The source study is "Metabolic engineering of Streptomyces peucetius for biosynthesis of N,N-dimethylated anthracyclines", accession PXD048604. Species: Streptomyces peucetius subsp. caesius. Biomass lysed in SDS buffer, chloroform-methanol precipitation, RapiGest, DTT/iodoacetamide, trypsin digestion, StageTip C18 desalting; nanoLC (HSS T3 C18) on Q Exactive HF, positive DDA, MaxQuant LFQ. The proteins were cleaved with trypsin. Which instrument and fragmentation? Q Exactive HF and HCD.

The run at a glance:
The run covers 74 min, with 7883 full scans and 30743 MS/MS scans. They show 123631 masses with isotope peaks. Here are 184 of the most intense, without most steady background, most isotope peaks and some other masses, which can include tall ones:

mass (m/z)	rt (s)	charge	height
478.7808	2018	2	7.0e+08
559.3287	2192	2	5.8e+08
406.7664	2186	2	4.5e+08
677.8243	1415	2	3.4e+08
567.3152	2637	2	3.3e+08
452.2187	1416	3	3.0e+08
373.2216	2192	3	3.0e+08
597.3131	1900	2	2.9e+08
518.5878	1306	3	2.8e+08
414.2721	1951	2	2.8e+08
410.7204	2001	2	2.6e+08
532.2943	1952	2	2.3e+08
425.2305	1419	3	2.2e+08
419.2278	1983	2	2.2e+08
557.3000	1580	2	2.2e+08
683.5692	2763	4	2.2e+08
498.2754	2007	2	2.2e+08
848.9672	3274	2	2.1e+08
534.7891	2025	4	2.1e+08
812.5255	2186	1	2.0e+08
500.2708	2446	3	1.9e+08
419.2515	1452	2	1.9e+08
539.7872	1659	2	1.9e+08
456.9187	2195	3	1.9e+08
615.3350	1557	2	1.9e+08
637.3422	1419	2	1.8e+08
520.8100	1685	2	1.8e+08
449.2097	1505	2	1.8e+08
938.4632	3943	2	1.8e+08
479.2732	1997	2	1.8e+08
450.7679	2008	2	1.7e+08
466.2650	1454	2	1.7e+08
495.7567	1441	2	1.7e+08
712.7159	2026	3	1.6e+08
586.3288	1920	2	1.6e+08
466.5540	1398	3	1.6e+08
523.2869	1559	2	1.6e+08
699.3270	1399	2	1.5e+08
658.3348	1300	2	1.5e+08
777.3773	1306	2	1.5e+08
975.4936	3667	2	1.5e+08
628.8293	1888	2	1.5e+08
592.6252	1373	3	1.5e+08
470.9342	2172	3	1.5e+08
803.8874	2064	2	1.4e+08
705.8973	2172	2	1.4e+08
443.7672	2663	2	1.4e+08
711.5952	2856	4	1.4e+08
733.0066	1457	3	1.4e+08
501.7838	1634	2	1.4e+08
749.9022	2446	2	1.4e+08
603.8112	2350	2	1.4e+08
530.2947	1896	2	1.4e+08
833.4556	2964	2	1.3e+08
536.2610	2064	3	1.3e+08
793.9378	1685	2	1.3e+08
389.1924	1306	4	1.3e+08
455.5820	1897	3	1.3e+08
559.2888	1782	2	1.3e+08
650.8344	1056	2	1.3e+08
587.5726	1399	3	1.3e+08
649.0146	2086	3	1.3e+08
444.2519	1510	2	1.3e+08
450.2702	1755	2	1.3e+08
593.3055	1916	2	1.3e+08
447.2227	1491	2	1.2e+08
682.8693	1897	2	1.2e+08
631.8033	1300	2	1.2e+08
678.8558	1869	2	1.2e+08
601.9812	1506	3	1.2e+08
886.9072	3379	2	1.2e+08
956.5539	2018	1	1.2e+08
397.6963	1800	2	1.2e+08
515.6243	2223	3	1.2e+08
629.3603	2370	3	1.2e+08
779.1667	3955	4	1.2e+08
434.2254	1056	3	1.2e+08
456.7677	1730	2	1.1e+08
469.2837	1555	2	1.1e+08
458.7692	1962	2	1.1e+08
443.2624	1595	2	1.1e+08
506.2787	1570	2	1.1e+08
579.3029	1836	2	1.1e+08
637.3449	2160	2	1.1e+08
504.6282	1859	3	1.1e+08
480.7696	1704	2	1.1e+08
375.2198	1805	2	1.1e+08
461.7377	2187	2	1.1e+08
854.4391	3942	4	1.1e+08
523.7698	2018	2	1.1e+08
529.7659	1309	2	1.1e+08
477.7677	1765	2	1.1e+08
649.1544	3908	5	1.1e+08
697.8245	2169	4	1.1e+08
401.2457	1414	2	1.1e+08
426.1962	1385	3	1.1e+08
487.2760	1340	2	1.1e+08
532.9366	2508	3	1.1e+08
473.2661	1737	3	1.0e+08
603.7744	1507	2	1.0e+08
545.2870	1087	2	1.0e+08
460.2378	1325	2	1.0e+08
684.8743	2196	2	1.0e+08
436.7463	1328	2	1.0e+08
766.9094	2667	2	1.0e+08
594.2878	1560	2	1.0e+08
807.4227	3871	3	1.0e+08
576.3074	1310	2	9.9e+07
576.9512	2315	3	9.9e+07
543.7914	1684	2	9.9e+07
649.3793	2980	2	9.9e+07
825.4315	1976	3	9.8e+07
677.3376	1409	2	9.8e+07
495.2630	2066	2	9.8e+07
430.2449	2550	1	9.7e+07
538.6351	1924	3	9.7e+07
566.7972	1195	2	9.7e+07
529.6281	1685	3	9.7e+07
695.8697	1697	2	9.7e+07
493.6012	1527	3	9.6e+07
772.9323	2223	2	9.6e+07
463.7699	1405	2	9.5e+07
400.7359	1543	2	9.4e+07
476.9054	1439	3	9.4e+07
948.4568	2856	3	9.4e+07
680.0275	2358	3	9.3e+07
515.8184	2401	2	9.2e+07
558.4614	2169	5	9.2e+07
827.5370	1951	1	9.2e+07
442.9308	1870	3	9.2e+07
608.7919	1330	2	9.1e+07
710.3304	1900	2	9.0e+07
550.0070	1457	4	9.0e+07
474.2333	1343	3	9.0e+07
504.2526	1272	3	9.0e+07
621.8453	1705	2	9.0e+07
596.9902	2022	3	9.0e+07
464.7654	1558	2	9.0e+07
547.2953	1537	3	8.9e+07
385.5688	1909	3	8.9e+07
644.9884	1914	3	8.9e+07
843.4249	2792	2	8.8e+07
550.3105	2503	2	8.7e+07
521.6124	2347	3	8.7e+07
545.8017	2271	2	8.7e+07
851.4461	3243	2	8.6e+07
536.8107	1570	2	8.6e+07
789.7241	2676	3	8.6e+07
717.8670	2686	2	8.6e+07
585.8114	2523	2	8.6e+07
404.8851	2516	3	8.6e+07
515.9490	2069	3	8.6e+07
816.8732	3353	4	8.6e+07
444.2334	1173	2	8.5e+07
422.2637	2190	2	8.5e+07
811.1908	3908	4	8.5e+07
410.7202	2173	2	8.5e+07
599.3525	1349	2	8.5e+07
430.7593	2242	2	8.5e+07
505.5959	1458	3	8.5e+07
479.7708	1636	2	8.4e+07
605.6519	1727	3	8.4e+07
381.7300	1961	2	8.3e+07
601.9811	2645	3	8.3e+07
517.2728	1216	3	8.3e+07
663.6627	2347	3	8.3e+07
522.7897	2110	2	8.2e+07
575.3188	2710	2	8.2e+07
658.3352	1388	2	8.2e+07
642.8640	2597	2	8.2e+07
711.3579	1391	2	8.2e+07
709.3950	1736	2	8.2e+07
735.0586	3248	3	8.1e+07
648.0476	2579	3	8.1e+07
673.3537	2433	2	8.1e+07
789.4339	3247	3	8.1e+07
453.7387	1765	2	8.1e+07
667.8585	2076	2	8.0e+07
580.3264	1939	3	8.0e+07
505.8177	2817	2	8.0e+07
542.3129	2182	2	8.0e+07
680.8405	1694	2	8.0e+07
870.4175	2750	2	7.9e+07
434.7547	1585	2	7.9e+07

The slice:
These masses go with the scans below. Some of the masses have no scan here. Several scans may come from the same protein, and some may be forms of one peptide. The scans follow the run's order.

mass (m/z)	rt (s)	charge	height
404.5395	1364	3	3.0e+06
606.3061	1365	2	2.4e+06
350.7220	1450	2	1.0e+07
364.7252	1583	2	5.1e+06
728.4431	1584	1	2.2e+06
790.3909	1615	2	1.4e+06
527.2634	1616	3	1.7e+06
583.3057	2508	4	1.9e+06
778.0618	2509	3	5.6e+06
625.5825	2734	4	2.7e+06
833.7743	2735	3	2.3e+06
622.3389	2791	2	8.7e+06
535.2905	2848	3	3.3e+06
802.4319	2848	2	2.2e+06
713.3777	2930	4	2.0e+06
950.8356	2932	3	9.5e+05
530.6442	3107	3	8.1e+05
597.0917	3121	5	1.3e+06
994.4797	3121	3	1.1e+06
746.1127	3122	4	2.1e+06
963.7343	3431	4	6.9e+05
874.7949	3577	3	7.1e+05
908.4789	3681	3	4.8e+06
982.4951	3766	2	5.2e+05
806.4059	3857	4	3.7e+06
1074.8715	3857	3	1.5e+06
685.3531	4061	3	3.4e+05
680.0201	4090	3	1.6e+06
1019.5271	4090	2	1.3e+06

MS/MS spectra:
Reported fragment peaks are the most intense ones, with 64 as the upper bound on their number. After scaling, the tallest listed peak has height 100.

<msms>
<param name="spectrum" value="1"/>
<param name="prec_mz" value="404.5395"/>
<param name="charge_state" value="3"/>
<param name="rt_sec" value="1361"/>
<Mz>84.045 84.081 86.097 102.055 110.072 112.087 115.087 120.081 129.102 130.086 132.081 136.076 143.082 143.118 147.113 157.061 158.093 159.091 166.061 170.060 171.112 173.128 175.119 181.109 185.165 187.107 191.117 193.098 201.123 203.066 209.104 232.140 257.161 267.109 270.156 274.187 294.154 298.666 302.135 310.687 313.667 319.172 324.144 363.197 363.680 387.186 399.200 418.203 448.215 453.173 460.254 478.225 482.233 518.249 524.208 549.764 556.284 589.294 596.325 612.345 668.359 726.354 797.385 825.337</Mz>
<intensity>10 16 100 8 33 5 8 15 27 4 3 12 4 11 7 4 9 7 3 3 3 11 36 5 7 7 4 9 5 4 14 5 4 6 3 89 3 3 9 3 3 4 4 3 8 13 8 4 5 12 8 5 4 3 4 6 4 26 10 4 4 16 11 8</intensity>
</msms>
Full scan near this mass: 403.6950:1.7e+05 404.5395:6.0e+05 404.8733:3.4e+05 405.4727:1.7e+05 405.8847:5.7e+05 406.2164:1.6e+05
Marked peaks:
ion	m/z
y1	175.119
y2	274.187
y4	460.254
y5	589.294
y6	726.354
y6^2+	363.680
y7	797.385
y7^2+	399.200
y10^2+	549.764
b2	201.123
y1-NH3	158.093
y2-NH3	257.161
a2	173.128
VA-CO internal	143.118
VA internal	171.112
AH-CO internal	181.109
SD internal	203.066
AH internal	209.104
HE internal	267.109
SDV internal	302.135
HEAD internal	453.173
E-H2O immonium	84.045
L/I immonium	86.097
E immonium	102.055
H immonium	110.072
R-NH3 immonium	112.087
Match: ISDVAHEADVR
P(correct): 0.99
Next best: nothing close

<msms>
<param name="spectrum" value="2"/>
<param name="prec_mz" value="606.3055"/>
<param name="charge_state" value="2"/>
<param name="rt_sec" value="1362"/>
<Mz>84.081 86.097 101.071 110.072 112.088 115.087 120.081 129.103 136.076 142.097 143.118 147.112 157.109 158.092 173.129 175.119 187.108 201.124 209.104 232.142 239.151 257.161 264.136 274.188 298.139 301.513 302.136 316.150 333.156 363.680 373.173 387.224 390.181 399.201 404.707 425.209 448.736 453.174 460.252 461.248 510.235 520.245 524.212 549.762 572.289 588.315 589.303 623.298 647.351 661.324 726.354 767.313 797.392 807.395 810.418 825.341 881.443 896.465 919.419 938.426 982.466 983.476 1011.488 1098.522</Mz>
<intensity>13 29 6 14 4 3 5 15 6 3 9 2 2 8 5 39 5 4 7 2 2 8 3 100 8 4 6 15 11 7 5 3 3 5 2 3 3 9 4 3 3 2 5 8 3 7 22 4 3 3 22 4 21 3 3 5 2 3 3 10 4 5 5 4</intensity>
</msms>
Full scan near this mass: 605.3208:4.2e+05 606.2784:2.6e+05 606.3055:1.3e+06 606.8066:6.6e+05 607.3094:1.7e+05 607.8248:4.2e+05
The same neutral mass as scan 1, in a different charge state and at about the same time. The peaks in common include that scan's y2, y4, y5, y6, y6^2+, y7, y7^2+ and y10^2+.
Marked peaks:
ion	m/z
y1	175.119
y2	274.188
y4	460.252
y5	589.303
y6	726.354
y6^2+	363.680
y7	797.392
y7^2+	399.201
y8	896.465
y8^2+	448.736
y9	1011.488
y10	1098.522
y10^2+	549.762
b2	201.124
b3	316.150
b9	938.426
y1-H2O	157.109
y1-NH3	158.092
y2-NH3	257.161
b3-H2O	298.139
a2	173.129
AH internal	209.104
SDV internal	302.136
SDVA internal	373.173
HEAD internal	453.174
L/I immonium	86.097
H immonium	110.072
R-NH3 immonium	112.088
Match: ISDVAHEADVR
P(correct): 0.99
Next best: nothing close

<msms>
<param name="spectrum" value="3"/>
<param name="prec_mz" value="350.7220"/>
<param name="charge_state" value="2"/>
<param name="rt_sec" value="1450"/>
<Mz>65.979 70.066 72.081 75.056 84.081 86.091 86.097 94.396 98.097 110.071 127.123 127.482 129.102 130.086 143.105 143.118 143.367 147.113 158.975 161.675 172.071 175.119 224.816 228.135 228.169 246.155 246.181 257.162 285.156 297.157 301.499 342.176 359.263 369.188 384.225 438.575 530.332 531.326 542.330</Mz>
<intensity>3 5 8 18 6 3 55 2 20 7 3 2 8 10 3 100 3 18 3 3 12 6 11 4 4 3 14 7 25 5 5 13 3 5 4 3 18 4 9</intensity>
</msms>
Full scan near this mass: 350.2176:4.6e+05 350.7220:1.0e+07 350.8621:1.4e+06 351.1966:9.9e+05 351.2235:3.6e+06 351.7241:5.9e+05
Marked peaks:
ion	m/z
y1	147.113
y2	246.181
y3	359.263
b3	285.156
b4	342.176
y1-H2O	129.102
y1-NH3	130.086
y2-H2O	228.169
a3	257.162
VAG internal	228.135
V immonium	72.081
K-NH3 immonium	84.081
L/I immonium	86.097
Match: NVAGLVK
P(correct): 0.45
Next best: something unlisted [0.55]

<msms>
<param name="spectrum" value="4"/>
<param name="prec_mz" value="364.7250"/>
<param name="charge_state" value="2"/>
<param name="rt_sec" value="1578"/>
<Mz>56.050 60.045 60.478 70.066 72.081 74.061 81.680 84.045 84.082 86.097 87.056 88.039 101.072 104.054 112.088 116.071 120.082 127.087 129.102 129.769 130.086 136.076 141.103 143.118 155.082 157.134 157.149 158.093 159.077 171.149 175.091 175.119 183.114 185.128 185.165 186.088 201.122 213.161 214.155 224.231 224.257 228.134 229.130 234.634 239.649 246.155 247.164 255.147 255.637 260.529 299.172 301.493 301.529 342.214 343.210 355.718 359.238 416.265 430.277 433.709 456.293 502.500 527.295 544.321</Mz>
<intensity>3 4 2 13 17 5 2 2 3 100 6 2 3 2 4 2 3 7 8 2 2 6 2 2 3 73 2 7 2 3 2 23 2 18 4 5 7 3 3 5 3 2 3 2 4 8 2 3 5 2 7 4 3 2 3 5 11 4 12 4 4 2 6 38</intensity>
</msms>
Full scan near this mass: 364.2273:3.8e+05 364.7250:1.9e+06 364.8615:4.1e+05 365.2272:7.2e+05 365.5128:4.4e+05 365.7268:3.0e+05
Marked peaks:
ion	m/z
y1	175.119
y2	246.155
y3	359.238
y4	430.277
y5	544.321
b2	185.128
b3	299.172
y1-NH3	158.093
y2-NH3	229.130
y3-NH3	342.214
y5-NH3	527.295
a2	157.134
parent-H2O^2+	355.718
NA internal	186.088
LN internal	228.134
L/I immonium	86.097
N immonium	87.056
R-NH3 immonium	112.088
Match: ALNALAR
P(correct): 0.98
Next best: nothing close

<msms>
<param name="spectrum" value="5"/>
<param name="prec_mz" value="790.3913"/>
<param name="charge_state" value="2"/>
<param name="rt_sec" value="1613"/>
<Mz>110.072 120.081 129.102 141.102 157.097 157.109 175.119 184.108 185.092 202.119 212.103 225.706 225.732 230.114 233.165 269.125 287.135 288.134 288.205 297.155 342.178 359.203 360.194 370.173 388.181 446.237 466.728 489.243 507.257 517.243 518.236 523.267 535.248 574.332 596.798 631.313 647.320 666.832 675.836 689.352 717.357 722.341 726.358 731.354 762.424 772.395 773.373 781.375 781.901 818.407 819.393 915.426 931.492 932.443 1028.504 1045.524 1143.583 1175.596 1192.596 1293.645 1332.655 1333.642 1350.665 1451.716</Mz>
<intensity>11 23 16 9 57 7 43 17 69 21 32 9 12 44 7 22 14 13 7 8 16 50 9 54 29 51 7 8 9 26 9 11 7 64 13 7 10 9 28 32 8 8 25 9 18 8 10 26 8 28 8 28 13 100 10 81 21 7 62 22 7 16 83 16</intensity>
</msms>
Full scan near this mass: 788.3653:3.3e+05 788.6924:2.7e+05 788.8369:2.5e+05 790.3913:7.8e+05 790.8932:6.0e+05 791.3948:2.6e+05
Marked peaks:
ion	m/z
y1	175.119
y3	359.203
y4	446.237
y5	574.332
y6	689.352
y7	818.407
y8	932.443
y8^2+	466.728
y9	1045.524
y9^2+	523.267
y10	1192.596
y10^2+	596.798
y11	1293.645
y11^2+	647.320
y12	1350.665
y12^2+	675.836
y13	1451.716
y13^2+	726.358
b2	230.114
b3	287.135
b4	388.181
b5	535.248
y1-H2O	157.109
y3-NH3	342.178
y8-NH3	915.426
y9-NH3	1028.504
y12-H2O	1332.655
y12-NH3	1333.642
y12-H2O^2+	666.832
y13-H2O^2+	717.357
b2-H2O	212.103
b3-H2O	269.125
b4-H2O	370.173
b5-H2O	517.243
a2	202.119
a5	507.257
parent-H2O^2+	781.375
SP-CO internal	157.097
SP internal	185.092
F immonium	120.081
Match: [Carbamidomethyl]-ATGTFLNEDKSPSR
P(correct): 0.90
Next best: nothing close

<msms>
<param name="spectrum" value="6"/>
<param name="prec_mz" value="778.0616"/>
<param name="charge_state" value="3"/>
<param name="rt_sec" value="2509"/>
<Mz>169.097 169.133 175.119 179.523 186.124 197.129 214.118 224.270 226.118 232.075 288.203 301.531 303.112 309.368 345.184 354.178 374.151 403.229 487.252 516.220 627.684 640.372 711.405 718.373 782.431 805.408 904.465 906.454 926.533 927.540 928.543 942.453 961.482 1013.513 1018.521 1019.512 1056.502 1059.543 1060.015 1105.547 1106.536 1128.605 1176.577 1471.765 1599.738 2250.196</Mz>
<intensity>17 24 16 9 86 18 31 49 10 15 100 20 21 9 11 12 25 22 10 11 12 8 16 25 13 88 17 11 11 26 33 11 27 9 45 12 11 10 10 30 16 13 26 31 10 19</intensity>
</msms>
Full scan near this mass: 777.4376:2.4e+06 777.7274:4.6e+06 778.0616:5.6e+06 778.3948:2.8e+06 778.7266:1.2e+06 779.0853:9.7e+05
Marked peaks: no ion series assigned
Match: unassigned

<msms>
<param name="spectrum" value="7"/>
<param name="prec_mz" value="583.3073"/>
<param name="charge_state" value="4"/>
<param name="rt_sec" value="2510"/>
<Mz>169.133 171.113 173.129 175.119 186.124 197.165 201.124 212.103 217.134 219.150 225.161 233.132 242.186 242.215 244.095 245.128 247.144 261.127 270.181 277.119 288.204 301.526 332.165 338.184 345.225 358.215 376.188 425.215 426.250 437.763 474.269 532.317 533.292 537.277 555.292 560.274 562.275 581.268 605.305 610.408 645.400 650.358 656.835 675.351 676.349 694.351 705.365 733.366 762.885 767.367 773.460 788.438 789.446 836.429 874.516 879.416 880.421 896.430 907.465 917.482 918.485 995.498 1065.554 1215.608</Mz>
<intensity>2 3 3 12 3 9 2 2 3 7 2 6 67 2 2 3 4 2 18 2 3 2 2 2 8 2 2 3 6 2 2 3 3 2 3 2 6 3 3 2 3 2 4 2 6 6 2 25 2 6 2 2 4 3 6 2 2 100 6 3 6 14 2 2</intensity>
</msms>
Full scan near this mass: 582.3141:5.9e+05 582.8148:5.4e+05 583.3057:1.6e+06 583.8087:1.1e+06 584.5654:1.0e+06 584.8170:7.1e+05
Marked peaks:
ion	m/z
y1	175.119
y4	426.250
y5	555.292
y7	767.367
y11	1215.608
y12^2+	656.835
y13^2+	705.365
y20^2+	1065.554
b2	201.124
b3	338.184
b5	581.268
b6	694.351
y5-H2O	537.277
b6-H2O	676.349
a2	173.129
Match: SIHENLLGGPPPTHLPDEPGPR
P(correct): 0.90
Next best: nothing close
Looks chimeric with: VFELIHSYR (2+, m/z 582.32): b2 247.144, b3 376.188, y3 425.215, y4 562.275, y6 788.438, y7 917.482

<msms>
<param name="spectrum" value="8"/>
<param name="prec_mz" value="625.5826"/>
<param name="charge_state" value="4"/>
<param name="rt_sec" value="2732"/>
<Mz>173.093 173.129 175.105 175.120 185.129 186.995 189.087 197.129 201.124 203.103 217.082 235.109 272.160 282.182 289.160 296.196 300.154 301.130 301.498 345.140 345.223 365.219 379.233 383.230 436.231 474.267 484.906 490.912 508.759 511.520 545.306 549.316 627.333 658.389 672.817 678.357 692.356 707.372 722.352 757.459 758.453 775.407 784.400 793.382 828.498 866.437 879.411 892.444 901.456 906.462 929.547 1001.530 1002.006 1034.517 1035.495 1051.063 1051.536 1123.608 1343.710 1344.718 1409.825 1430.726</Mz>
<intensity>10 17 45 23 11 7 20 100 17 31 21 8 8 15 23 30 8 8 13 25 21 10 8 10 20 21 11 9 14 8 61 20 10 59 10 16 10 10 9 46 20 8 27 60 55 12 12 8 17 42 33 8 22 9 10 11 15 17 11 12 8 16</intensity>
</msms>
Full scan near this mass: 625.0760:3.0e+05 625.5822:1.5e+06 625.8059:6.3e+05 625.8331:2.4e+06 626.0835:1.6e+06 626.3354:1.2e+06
Marked peaks:
ion	m/z
y1	175.120
y3	345.223
y4	474.267
y5	545.306
y6	658.389
y7	757.459
y7^2+	379.233
y8	828.498
y9	929.547
y11	1123.608
y13	1343.710
y14	1430.726
y15^2+	784.400
y17^2+	901.456
y19^2+	1001.530
y20^2+	1051.063
b2	203.103
b3	300.154
y14-NH3^2+	707.372
y15-H2O^2+	775.407
y17-H2O^2+	892.444
a2	175.105
a3	272.160
TA internal	173.093
SI-CO internal	173.129
IA internal	185.129
PV internal	197.129
SI internal	201.124
AY internal	235.109
PVV internal	296.196
YH internal	301.130
PVVS internal	383.230
y13 13C	1344.718
Match: TTPVVSIAYHSGYGHTAVIAEAVR
P(correct): 0.99
Next best: nothing close

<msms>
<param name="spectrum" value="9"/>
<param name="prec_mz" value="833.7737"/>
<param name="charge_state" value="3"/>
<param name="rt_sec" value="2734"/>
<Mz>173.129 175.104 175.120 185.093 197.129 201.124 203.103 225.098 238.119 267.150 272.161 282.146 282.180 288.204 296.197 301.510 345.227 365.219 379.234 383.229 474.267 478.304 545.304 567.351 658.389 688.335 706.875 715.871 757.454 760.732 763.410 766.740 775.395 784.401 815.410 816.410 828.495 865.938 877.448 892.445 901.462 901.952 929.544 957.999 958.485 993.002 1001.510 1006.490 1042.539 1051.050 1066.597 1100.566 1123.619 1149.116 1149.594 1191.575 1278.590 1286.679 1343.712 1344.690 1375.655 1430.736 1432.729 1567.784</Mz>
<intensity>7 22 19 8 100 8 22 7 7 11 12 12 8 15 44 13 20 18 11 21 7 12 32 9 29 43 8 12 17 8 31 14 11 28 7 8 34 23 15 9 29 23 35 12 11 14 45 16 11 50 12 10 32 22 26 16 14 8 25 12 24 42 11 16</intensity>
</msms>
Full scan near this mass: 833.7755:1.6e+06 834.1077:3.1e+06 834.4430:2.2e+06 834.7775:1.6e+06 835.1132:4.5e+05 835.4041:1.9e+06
The same neutral mass as scan 8, at another charge and at about the same time. Recurring here: scan 8's y9, y11, y13, y14, y15^2+, y17^2+, y19^2+ and y20^2+.
Marked peaks:
ion	m/z
y1	175.120
y3	345.227
y4	474.267
y5	545.304
y6	658.389
y7	757.454
y7^2+	379.234
y8	828.495
y9	929.544
y10	1066.597
y11	1123.619
y12	1286.679
y13	1343.712
y14	1430.736
y14^2+	715.871
y15	1567.784
y15^2+	784.401
y16^2+	865.938
y17^2+	901.462
y18^2+	957.999
y19^2+	1001.510
y20^2+	1051.050
y21^2+	1100.566
y22^2+	1149.116
b2	203.103
y14-H2O^2+	706.875
y15-H2O^2+	775.395
y17-H2O^2+	892.445
y19-NH3^2+	993.002
y20-NH3^2+	1042.539
b2-H2O	185.093
b3-H2O	282.146
a2	175.104
a3	272.161
SI-CO internal	173.129
PV internal	197.129
SI internal	201.124
HS internal	225.098
PVV internal	296.197
PVVS internal	383.229
PVVSIA internal	567.351
Match: TTPVVSIAYHSGYGHTAVIAEAVR
P(correct): 0.99
Next best: nothing close

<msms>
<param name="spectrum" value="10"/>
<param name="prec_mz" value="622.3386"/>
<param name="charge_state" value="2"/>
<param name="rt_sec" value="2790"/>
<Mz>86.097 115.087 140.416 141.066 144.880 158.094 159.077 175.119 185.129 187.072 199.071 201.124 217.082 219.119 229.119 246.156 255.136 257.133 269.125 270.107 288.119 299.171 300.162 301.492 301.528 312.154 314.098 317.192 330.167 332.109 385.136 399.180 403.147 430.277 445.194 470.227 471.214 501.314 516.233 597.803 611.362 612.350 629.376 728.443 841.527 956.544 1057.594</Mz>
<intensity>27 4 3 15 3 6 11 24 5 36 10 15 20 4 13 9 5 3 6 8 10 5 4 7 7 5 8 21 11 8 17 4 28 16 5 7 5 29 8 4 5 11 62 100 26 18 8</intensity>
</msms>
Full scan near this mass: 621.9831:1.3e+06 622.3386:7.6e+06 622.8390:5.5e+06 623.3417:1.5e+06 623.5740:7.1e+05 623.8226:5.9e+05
Marked peaks:
ion	m/z
y1	175.119
y2	246.156
y3	317.192
y4	430.277
y5	501.314
y6	629.376
y7	728.443
y8	841.527
y9	956.544
y10	1057.594
b2	187.072
b3	288.119
b4	403.147
b5	516.233
y1-NH3	158.094
y6-NH3	612.350
b3-H2O	270.107
b4-H2O	385.136
a2	159.077
AL internal	185.129
DT-H2O internal	199.071
DI-CO internal	201.124
DT internal	217.082
DI internal	229.119
VQA internal	299.171
TDI-H2O internal	312.154
DTD-H2O internal	314.098
TDI internal	330.167
DTD internal	332.109
DTDI internal	445.194
L/I immonium	86.097
Match: ADTDIVQALAAR
P(correct): 0.99
Next best: nothing close

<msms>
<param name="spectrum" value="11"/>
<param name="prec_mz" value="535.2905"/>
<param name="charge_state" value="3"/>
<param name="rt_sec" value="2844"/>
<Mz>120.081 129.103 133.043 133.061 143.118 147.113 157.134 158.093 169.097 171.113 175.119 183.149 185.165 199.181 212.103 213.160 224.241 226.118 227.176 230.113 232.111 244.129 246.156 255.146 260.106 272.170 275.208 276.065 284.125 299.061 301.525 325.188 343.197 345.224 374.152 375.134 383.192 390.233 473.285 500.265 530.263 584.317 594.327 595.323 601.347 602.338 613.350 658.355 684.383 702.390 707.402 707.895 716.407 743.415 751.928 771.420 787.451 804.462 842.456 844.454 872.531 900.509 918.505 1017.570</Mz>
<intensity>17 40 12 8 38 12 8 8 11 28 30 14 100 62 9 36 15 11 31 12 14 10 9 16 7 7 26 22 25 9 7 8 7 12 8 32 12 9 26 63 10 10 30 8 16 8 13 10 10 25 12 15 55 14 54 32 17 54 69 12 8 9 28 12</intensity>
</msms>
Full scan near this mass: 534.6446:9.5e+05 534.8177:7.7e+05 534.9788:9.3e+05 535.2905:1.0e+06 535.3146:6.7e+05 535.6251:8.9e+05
Marked peaks:
ion	m/z
y1	147.113
y2	275.208
y3	390.233
y5	594.327
y7	804.462
y8	918.505
y9	1017.570
b2	213.160
y1-H2O	129.103
a2	185.165
NPL internal	325.188
C[Carbamidomethyl]VN internal	374.152
VDC[Carbamidomethyl] internal	375.134
PLGFD internal	530.263
PLGFDK internal	658.355
F immonium	120.081
C(cam) immonium	133.043
Match: LVVDC[Carbamidomethyl]VNPLGFDKK
P(correct): 0.99
Next best: nothing close
Looks chimeric with: VAALREFLTQQVAR (3+, m/z 534.64): b2 171.113, y1 175.119, y2 246.156, y3 345.224, y4 473.285, y6 702.390, b7 787.451

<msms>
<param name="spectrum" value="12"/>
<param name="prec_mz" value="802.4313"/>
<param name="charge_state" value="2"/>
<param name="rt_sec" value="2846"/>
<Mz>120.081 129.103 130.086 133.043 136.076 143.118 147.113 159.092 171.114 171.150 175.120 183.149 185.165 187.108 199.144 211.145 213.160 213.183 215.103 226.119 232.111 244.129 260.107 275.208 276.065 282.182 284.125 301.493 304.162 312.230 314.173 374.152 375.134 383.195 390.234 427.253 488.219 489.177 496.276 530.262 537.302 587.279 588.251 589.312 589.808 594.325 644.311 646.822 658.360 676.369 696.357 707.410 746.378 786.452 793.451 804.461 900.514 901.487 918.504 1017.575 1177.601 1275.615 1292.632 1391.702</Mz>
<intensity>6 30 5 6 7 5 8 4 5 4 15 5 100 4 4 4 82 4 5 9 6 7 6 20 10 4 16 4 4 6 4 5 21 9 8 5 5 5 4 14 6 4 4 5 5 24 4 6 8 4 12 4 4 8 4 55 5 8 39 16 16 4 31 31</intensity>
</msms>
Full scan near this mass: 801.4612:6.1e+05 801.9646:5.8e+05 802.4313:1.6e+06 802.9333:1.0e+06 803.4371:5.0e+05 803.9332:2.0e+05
The same neutral mass as scan 11, at another charge and at about the same time. Shared peaks include scan 11's b2, y1, y2, y3, y5, y7, y8 and y9.
Marked peaks:
ion	m/z
y1	147.113
y2	275.208
y3	390.234
y4	537.302
y5	594.325
y6	707.410
y7	804.461
y8	918.504
y9	1017.575
y10	1177.601
y10^2+	589.312
y11	1292.632
y11^2+	646.822
y12	1391.702
y12^2+	696.357
b2	213.160
b3	312.230
b4	427.253
b5	587.279
y1-H2O	129.103
y1-NH3	130.086
y7-H2O	786.452
y8-NH3	901.487
y11-NH3	1275.615
a2	185.165
LG-CO internal	143.118
LG internal	171.114
VV-CO internal	171.150
PL-CO internal	183.149
VD-CO internal	187.108
VV internal	199.144
PL internal	211.145
VD internal	215.103
C[Carbamidomethyl]V-CO internal	232.111
DK internal	244.129
C[Carbamidomethyl]V internal	260.107
DC[Carbamidomethyl] internal	276.065
VVD internal	314.173
C[Carbamidomethyl]VN internal	374.152
VDC[Carbamidomethyl] internal	375.134
DC[Carbamidomethyl]VN internal	489.177
PLGFD internal	530.262
PLGFDK internal	658.360
F immonium	120.081
C(cam) immonium	133.043
y10^2+ 13C	589.808
Match: LVVDC[Carbamidomethyl]VNPLGFDKK
P(correct): 0.99
Next best: nothing close

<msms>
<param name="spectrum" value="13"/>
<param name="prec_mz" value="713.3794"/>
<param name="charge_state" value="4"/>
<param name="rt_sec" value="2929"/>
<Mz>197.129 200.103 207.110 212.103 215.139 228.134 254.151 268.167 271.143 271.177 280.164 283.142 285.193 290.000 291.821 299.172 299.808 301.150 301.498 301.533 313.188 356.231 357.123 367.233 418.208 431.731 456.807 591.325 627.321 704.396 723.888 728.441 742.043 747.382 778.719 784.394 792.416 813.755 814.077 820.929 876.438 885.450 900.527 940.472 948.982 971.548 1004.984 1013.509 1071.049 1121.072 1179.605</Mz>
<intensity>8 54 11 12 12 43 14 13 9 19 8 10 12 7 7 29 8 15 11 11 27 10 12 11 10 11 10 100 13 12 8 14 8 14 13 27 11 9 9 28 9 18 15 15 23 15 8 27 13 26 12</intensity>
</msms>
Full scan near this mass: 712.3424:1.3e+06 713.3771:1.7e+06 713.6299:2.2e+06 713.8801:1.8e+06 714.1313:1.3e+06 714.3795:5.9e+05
Marked peaks:
ion	m/z
y5	591.325
y7^2+	431.731
y13^2+	723.888
y14^2+	792.416
y15^2+	820.929
y17^2+	948.982
y18^2+	1013.509
y20^3+	747.382
y22^3+	813.755
b3	228.134
b4	299.172
y16-NH3^2+	876.438
y17-NH3^2+	940.472
a4	271.177
GAA internal	200.103
AQT-H2O internal	283.142
AQT internal	301.150
LAQ internal	313.188
Match: VGAALAQTLEQQGHTVAVVDRDPTAFR
P(correct): 0.90
Next best: nothing close

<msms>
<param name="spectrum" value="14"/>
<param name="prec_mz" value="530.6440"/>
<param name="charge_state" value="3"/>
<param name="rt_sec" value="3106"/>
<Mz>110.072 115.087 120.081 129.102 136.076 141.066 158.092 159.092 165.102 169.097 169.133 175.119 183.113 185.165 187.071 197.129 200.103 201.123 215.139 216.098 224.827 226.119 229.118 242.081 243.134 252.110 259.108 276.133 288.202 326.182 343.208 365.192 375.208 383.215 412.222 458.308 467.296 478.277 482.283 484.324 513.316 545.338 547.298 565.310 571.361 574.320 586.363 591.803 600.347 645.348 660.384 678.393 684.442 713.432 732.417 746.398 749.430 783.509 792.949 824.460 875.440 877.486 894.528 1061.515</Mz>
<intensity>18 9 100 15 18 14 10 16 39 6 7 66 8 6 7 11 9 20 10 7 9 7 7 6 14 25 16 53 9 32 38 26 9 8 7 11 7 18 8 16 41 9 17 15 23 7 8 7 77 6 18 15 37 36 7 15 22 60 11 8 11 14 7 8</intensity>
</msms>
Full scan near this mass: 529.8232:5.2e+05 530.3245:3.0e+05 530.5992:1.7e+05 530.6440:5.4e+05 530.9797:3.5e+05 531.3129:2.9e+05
Marked peaks:
ion	m/z
y1	175.119
y3	343.208
y5	513.316
y6	600.347
y7	713.432
b2	252.110
b3	365.192
b4	478.277
b5	565.310
b6	678.393
b7	749.430
b8	877.486
y1-NH3	158.092
y3-NH3	326.182
y8-NH3	824.460
b5-H2O	547.298
b6-H2O	660.384
PA internal	169.097
LS-H2O internal	183.113
AQ internal	200.103
LS internal	201.123
H immonium	110.072
Match: NHLLSLAQLSGIPAR
P(correct): 0.99
Next best: nothing close
Looks chimeric with: FQVLSPLVR (2+, m/z 529.82): b2 276.133, y4 484.324, y5 571.361, y6 684.442, y7 783.509

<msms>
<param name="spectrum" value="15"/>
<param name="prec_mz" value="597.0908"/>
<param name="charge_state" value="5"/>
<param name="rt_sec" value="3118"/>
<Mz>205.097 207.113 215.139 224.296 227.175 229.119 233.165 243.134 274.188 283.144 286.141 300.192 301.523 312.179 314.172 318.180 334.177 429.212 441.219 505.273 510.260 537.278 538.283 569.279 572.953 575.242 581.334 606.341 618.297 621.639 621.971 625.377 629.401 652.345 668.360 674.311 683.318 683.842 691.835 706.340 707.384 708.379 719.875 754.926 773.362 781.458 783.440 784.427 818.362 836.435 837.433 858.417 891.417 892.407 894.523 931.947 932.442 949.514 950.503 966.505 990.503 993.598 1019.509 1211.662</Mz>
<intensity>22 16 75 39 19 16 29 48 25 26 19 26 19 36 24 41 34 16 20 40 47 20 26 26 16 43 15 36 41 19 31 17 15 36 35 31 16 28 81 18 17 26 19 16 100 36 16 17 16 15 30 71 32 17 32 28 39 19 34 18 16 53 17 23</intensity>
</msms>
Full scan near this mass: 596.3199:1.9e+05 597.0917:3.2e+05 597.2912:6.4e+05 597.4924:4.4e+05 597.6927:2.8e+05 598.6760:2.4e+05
Marked peaks:
ion	m/z
y2	312.179
y3	441.219
y4	569.279
y5	706.340
y7	891.417
y8	1019.509
y8^2+	510.260
y10^2+	618.297
y11^2+	691.835
y12^2+	773.362
y14^2+	858.417
y15^2+	931.947
y15^3+	621.639
b3	334.177
y11-NH3^2+	683.318
AEL internal	314.172
LFG internal	318.180
DKGQ internal	429.212
y15^3+ 13C	621.971
y15^2+ 13C	932.442
Match: VAYAGTGGEAELFGLYFTDKGQHQEHR
P(correct): 0.90
Next best: nothing close

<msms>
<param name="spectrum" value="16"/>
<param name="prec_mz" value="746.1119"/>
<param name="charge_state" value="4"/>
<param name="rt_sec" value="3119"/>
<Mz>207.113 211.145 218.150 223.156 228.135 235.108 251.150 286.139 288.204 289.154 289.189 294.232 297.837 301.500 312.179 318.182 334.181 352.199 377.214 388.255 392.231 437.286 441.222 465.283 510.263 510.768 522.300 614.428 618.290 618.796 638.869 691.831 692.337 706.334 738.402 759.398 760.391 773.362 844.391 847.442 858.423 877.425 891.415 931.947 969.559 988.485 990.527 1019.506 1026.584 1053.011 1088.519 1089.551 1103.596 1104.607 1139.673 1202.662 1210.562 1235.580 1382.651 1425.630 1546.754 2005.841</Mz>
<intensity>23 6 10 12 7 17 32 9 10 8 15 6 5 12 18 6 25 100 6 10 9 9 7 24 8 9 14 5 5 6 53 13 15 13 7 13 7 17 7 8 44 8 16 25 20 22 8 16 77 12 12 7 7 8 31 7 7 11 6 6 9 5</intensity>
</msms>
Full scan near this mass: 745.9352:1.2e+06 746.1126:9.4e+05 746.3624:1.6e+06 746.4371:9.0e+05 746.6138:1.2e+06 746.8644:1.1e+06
Same neutral mass as scan 15, in a different charge state and at about the same time. Recurring here: that scan's y7, y8, y8^2+, y10^2+, y11^2+, y12^2+, y14^2+ and y15^2+.
Marked peaks:
ion	m/z
y2	312.179
y3	441.222
y5	706.334
y7	891.415
y8	1019.506
y8^2+	510.263
y10	1235.580
y10^2+	618.290
y11	1382.651
y11^2+	691.831
y12^2+	773.362
y14^2+	858.423
y15^2+	931.947
y16^2+	988.485
y17^2+	1053.011
y18^2+	1088.519
b3	334.181
LFG internal	318.182
y8^2+ 13C	510.768
y10^2+ 13C	618.796
y11^2+ 13C	692.337
Match: VAYAGTGGEAELFGLYFTDKGQHQEHR
P(correct): 0.99
Next best: nothing close

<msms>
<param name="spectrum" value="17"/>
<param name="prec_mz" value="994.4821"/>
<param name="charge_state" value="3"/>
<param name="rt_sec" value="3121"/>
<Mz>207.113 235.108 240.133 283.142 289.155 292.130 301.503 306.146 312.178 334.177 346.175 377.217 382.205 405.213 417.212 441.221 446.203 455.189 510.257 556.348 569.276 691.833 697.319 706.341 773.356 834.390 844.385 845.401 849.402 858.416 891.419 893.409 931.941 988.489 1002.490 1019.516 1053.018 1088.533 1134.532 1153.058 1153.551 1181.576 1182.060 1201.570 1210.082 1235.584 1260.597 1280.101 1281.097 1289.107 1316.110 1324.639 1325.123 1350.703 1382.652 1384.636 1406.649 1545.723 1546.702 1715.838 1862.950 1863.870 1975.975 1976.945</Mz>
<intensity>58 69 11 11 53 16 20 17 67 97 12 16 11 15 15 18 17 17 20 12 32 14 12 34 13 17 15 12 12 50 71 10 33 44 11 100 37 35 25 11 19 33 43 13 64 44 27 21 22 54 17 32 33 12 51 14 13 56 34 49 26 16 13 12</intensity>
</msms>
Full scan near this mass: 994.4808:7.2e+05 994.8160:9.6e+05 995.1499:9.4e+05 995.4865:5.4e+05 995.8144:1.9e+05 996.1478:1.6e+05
Same neutral mass as scan 16, in a different charge state and at about the same time. Recurring here: scan 16's y11, y11^2+, y12^2+, y14^2+, y15^2+, y16^2+, y17^2+ and y18^2+.
Marked peaks:
ion	m/z
y2	312.178
y3	441.221
y4	569.276
y5	706.341
y6	834.390
y7	891.419
y8	1019.516
y8^2+	510.257
y9	1134.532
y10	1235.584
y11	1382.652
y11^2+	691.833
y12	1545.723
y12^2+	773.356
y14	1715.838
y14^2+	858.416
y15^2+	931.941
y16	1975.975
y16^2+	988.489
y17^2+	1053.018
y18^2+	1088.533
y19^2+	1153.058
y20^2+	1181.576
y21^2+	1210.082
y22^2+	1260.597
y23^2+	1289.107
y24^2+	1324.639
b3	334.177
b4	405.213
y8-NH3	1002.490
y14-H2O^2+	849.402
y21-NH3^2+	1201.570
y23-H2O^2+	1280.101
y24-NH3^2+	1316.110
a4	377.217
AY-CO internal	207.113
AY internal	235.108
YAG internal	292.130
AYA internal	306.146
y19^2+ 13C	1153.551
Match: VAYAGTGGEAELFGLYFTDKGQHQEHR
P(correct): 0.99
Next best: nothing close

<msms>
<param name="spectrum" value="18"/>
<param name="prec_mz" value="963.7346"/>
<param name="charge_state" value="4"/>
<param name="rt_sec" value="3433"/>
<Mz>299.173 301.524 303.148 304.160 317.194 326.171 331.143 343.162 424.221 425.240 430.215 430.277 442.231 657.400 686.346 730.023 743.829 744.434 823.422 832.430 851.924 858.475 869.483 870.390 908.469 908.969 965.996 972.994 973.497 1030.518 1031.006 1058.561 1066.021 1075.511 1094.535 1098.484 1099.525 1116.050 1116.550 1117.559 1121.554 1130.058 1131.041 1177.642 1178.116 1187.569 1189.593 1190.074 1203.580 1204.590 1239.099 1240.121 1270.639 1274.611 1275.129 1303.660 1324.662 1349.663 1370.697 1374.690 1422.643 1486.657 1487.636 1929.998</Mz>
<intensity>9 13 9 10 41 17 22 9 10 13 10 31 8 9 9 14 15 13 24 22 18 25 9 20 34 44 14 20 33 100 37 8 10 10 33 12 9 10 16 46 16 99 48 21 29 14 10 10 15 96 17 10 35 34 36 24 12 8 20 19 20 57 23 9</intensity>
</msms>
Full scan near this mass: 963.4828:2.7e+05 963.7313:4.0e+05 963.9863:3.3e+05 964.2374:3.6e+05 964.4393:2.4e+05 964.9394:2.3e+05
Marked peaks:
ion	m/z
y3	317.194
y4	430.277
y6	657.400
y7	744.434
y8	858.475
y9	973.497
y10	1030.518
y11	1117.559
y12	1204.590
y13	1303.660
y14	1374.690
b8	832.430
b10	1075.511
b15^2+	823.422
b16^2+	851.924
b17^2+	908.469
b18^2+	972.994
b20^2+	1066.021
b21^2+	1094.535
b21^3+	730.023
b22^2+	1130.058
b23^2+	1203.580
b24^2+	1239.099
b25^2+	1274.611
y12-NH3	1187.569
b22-NH3^2+	1121.554
b17^2+ 13C	908.969
Match: RVTGVGFDQDTLREAGIEDAGAFAAVSSGDNSNIIAAR as its M+1 isotope
P(correct): 0.99
Next best: nothing close

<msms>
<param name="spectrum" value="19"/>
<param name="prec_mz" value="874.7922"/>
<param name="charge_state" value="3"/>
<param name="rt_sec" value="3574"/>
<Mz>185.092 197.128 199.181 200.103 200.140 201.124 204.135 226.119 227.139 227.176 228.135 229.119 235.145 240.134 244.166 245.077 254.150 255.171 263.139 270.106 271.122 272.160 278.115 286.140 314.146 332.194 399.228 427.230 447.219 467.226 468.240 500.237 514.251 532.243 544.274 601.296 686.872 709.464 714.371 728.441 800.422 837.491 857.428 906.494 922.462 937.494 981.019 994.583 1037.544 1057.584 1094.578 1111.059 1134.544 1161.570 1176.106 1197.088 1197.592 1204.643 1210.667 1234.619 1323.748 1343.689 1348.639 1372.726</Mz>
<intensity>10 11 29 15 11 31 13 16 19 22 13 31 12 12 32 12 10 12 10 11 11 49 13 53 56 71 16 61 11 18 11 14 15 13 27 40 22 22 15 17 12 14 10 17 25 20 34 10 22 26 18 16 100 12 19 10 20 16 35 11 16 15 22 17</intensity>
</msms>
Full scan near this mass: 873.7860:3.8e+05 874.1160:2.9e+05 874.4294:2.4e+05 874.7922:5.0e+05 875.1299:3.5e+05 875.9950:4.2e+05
Marked peaks:
ion	m/z
y2	204.135
y4	332.194
y5	447.219
y6	544.274
y7	601.296
y8	714.371
y15	1343.689
y19^2+	937.494
y20^2+	981.019
y21^2+	1037.544
y22^2+	1094.578
y23^2+	1176.106
b3	272.160
b3-H2O	254.150
b5-NH3	532.243
a3	244.166
PGA internal	226.119
GAV internal	228.135
GPN[Deamidated] internal	270.106
Match: TAVYNLSFQVRPGAVTGFLGPN[Deamidated]GAGK
P(correct): 0.90
Next best: nothing close

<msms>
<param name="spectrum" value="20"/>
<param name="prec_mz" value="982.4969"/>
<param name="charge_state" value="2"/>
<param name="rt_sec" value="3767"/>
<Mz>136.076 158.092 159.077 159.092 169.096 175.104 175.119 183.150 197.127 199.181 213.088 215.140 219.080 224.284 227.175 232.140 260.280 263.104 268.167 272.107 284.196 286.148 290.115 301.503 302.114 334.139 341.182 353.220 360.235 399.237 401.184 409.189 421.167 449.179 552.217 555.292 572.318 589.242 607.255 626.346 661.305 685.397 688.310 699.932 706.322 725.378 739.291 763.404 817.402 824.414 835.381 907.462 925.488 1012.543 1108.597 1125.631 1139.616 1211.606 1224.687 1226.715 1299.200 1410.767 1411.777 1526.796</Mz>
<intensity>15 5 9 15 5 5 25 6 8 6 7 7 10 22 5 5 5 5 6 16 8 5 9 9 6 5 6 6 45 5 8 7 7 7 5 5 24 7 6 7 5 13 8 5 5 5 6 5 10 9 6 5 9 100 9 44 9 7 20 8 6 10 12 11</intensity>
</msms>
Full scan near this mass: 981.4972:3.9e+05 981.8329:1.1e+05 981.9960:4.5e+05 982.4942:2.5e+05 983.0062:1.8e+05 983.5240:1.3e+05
Marked peaks: no ion series assigned
Match: no reliable match

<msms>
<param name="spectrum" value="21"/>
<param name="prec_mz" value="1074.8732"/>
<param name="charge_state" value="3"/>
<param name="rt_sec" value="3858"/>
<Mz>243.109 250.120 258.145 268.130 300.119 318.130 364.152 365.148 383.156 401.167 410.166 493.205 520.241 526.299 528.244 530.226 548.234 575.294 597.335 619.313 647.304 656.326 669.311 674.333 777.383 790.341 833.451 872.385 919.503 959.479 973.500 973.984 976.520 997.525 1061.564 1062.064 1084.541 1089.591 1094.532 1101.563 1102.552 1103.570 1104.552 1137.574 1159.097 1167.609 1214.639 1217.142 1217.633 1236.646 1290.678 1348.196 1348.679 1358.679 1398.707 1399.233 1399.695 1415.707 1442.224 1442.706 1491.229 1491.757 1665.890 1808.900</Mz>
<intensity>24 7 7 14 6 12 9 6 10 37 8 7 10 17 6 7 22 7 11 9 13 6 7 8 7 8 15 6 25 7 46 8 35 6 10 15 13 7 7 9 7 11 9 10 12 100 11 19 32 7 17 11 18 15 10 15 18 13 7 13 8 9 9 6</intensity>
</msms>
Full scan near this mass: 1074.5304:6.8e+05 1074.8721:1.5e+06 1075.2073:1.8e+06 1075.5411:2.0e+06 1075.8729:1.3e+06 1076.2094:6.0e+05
Marked peaks:
ion	m/z
y4	526.299
y5	597.335
y8	919.503
y9	976.520
y10	1089.591
y14	1665.890
y14^2+	833.451
y18^2+	1061.564
y20^2+	1167.609
y21^2+	1217.142
y22^2+	1290.678
y23^2+	1348.196
y24^2+	1398.707
y25^2+	1442.224
b3	243.109
b6	528.244
b8	790.341
b14	1442.706
y2-H2O	258.145
y20-NH3^2+	1159.097
b5-NH3	410.166
b9-NH3	872.385
TDF internal	364.152
PSTD internal	401.167
PSTDF internal	548.234
PSTDFV internal	647.304
PDEIVD internal	669.311
y18^2+ 13C	1062.064
Match: AGNPSTDFVPDEIVDRFC[Carbamidomethyl]LLGPPQAHIEK
P(correct): 0.99
Next best: nothing close

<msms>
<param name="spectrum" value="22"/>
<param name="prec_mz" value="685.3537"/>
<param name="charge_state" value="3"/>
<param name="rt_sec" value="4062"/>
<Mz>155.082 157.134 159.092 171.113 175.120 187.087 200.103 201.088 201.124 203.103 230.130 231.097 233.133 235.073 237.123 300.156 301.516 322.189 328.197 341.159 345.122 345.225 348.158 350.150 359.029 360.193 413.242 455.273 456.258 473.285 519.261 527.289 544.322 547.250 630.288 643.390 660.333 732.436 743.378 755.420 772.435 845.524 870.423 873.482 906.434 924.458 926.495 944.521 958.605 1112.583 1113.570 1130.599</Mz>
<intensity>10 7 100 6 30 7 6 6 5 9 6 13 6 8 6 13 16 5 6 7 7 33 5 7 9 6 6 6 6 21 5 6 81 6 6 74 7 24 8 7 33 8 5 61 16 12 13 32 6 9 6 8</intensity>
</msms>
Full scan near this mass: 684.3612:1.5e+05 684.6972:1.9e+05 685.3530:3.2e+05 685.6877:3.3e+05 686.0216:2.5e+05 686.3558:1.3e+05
Marked peaks:
ion	m/z
y1	175.120
y3	345.225
y4	473.285
y5	544.322
y6	643.390
y7	772.435
y8	873.482
y9	944.521
y10	1130.599
b3	200.103
b9	924.458
y3-NH3	328.197
y4-H2O	455.273
y4-NH3	456.258
y10-H2O	1112.583
y10-NH3	1113.570
b8-H2O	743.378
b9-H2O	906.434
VA internal	171.113
TE-CO internal	203.103
TE internal	231.097
SM[Oxidation] internal	235.073
SM[Oxidation]I internal	348.158
YW internal	350.150
W immonium	159.092
Match: AGASM[Oxidation]ILTYWATEVAQGLR
P(correct): 0.99
Next best: nothing close
Looks chimeric with: LADILIPFLVTR (2+, m/z 685.93): b3 300.156, b4 413.242, y7 845.524, y8 958.605

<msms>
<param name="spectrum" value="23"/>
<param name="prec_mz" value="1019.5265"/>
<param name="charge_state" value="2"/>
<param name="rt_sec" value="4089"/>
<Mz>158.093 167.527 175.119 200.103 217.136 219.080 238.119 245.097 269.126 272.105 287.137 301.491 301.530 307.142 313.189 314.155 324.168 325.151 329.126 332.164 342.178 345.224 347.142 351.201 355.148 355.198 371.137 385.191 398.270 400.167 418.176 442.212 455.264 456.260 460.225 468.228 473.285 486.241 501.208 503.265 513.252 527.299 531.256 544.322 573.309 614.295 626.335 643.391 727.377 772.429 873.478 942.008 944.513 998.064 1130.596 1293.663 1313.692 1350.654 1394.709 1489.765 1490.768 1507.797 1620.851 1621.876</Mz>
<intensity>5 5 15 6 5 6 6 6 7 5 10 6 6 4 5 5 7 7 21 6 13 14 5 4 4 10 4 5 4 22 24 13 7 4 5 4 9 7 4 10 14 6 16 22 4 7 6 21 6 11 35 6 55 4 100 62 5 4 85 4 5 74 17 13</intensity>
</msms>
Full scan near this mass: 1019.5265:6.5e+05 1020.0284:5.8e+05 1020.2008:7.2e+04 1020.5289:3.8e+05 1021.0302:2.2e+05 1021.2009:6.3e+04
Relative to scan 22, this peptide measures about 16.00 Da lighter. Shared peaks include scan 22's y3, y4, y5, y6, y7, y8, y9 and y10.
Marked peaks:
ion	m/z
y1	175.119
y3	345.224
y4	473.285
y5	544.322
y6	643.391
y7	772.429
y8	873.478
y9	944.513
y10	1130.596
y11	1293.663
y12	1394.709
y13	1507.797
y14	1620.851
b3	200.103
b4	287.137
b5	418.176
b6	531.256
y1-NH3	158.093
y4-NH3	456.260
y5-NH3	527.299
y13-H2O	1489.765
y13-NH3	1490.768
b4-H2O	269.126
b5-H2O	400.167
b6-H2O	513.252
b7-H2O	626.335
b8-H2O	727.377
a6	503.265
SM internal	219.080
SMI-H2O internal	314.155
SMI internal	332.164
Match: AGASMILTYWATEVAQGLR
P(correct): 0.99
Next best: nothing close

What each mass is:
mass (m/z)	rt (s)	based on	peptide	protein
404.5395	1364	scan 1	ISDVAHEADVR	ABC transporter ATP-binding protein (A0ABY6IEV8)
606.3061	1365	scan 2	ISDVAHEADVR	ABC transporter ATP-binding protein (A0ABY6IEV8)
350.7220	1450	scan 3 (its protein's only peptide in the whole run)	NVAGLVK (only a guess)	Site-specific integrase (A0ABY6I8U8), if the peptide is right (rests on one peptide)
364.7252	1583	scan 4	ALNALAR	DUF3151 domain-containing protein (A0ABY6IBW2)
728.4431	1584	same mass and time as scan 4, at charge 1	ALNALAR	DUF3151 domain-containing protein (A0ABY6IBW2)
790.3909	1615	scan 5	[Carbamidomethyl]-ATGTFLNEDKSPSR	-
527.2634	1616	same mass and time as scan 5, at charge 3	[Carbamidomethyl]-ATGTFLNEDKSPSR	-
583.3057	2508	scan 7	SIHENLLGGPPPTHLPDEPGPR	DUF3151 domain-containing protein (A0ABY6IBW2)
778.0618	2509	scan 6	no label	-
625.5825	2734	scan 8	TTPVVSIAYHSGYGHTAVIAEAVR	-
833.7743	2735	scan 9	TTPVVSIAYHSGYGHTAVIAEAVR	-
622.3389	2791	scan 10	ADTDIVQALAAR	npdG
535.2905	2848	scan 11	LVVDC[Carbamidomethyl]VNPLGFDKK	npdG
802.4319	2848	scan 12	LVVDC[Carbamidomethyl]VNPLGFDKK	npdG
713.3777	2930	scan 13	VGAALAQTLEQQGHTVAVVDRDPTAFR	Trk system potassium uptake protein TrkA (A0ABY6ID54)
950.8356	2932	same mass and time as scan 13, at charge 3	VGAALAQTLEQQGHTVAVVDRDPTAFR	Trk system potassium uptake protein TrkA (A0ABY6ID54)
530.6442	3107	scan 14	NHLLSLAQLSGIPAR	ABC transporter ATP-binding protein (A0ABY6IEV8)
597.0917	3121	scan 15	VAYAGTGGEAELFGLYFTDKGQHQEHR	-
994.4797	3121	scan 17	VAYAGTGGEAELFGLYFTDKGQHQEHR	-
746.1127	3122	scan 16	VAYAGTGGEAELFGLYFTDKGQHQEHR	-
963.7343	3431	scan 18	RVTGVGFDQDTLREAGIEDAGAFAAVSSGDNSNIIAAR as its M+1 isotope	Trk system potassium uptake protein TrkA (A0ABY6ID54)
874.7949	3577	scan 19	TAVYNLSFQVRPGAVTGFLGPN[Deamidated]GAGK	ABC transporter ATP-binding protein (A0ABY6IEV8)
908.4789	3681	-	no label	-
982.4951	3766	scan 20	no label	-
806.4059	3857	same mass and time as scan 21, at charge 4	AGNPSTDFVPDEIVDRFC[Carbamidomethyl]LLGPPQAHIEK	-
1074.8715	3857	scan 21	AGNPSTDFVPDEIVDRFC[Carbamidomethyl]LLGPPQAHIEK	-
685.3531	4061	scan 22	AGASM[Oxidation]ILTYWATEVAQGLR	-
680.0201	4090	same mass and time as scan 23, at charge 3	AGASMILTYWATEVAQGLR	-
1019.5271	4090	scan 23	AGASMILTYWATEVAQGLR	-

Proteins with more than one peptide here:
- Scans 1, 2, 14 and 19: 3 peptides of ABC transporter ATP-binding protein (OGH68_25160, A0ABY6IEV8). These scans cover residues 15-40, 92-106 and 267-277 of its 378 residues.
- Scans 4 and 7: 2 peptides of DUF3151 domain-containing protein (OGH68_19635, A0ABY6IBW2). These scans cover residues 2-23 and 101-107 of its 137 residues.
- Scans 10, 11 and 12: 2 peptides of NADPH-dependent F420 reductase (npdG, A0ABY6I482). These scans cover residues 115-128 and 185-196 of its 239 residues.
- Scans 13 and 18: 2 peptides of Trk system potassium uptake protein TrkA (OGH68_28050, A0ABY6ID54). These scans cover residues 11-37 and 47-84 of its 222 residues.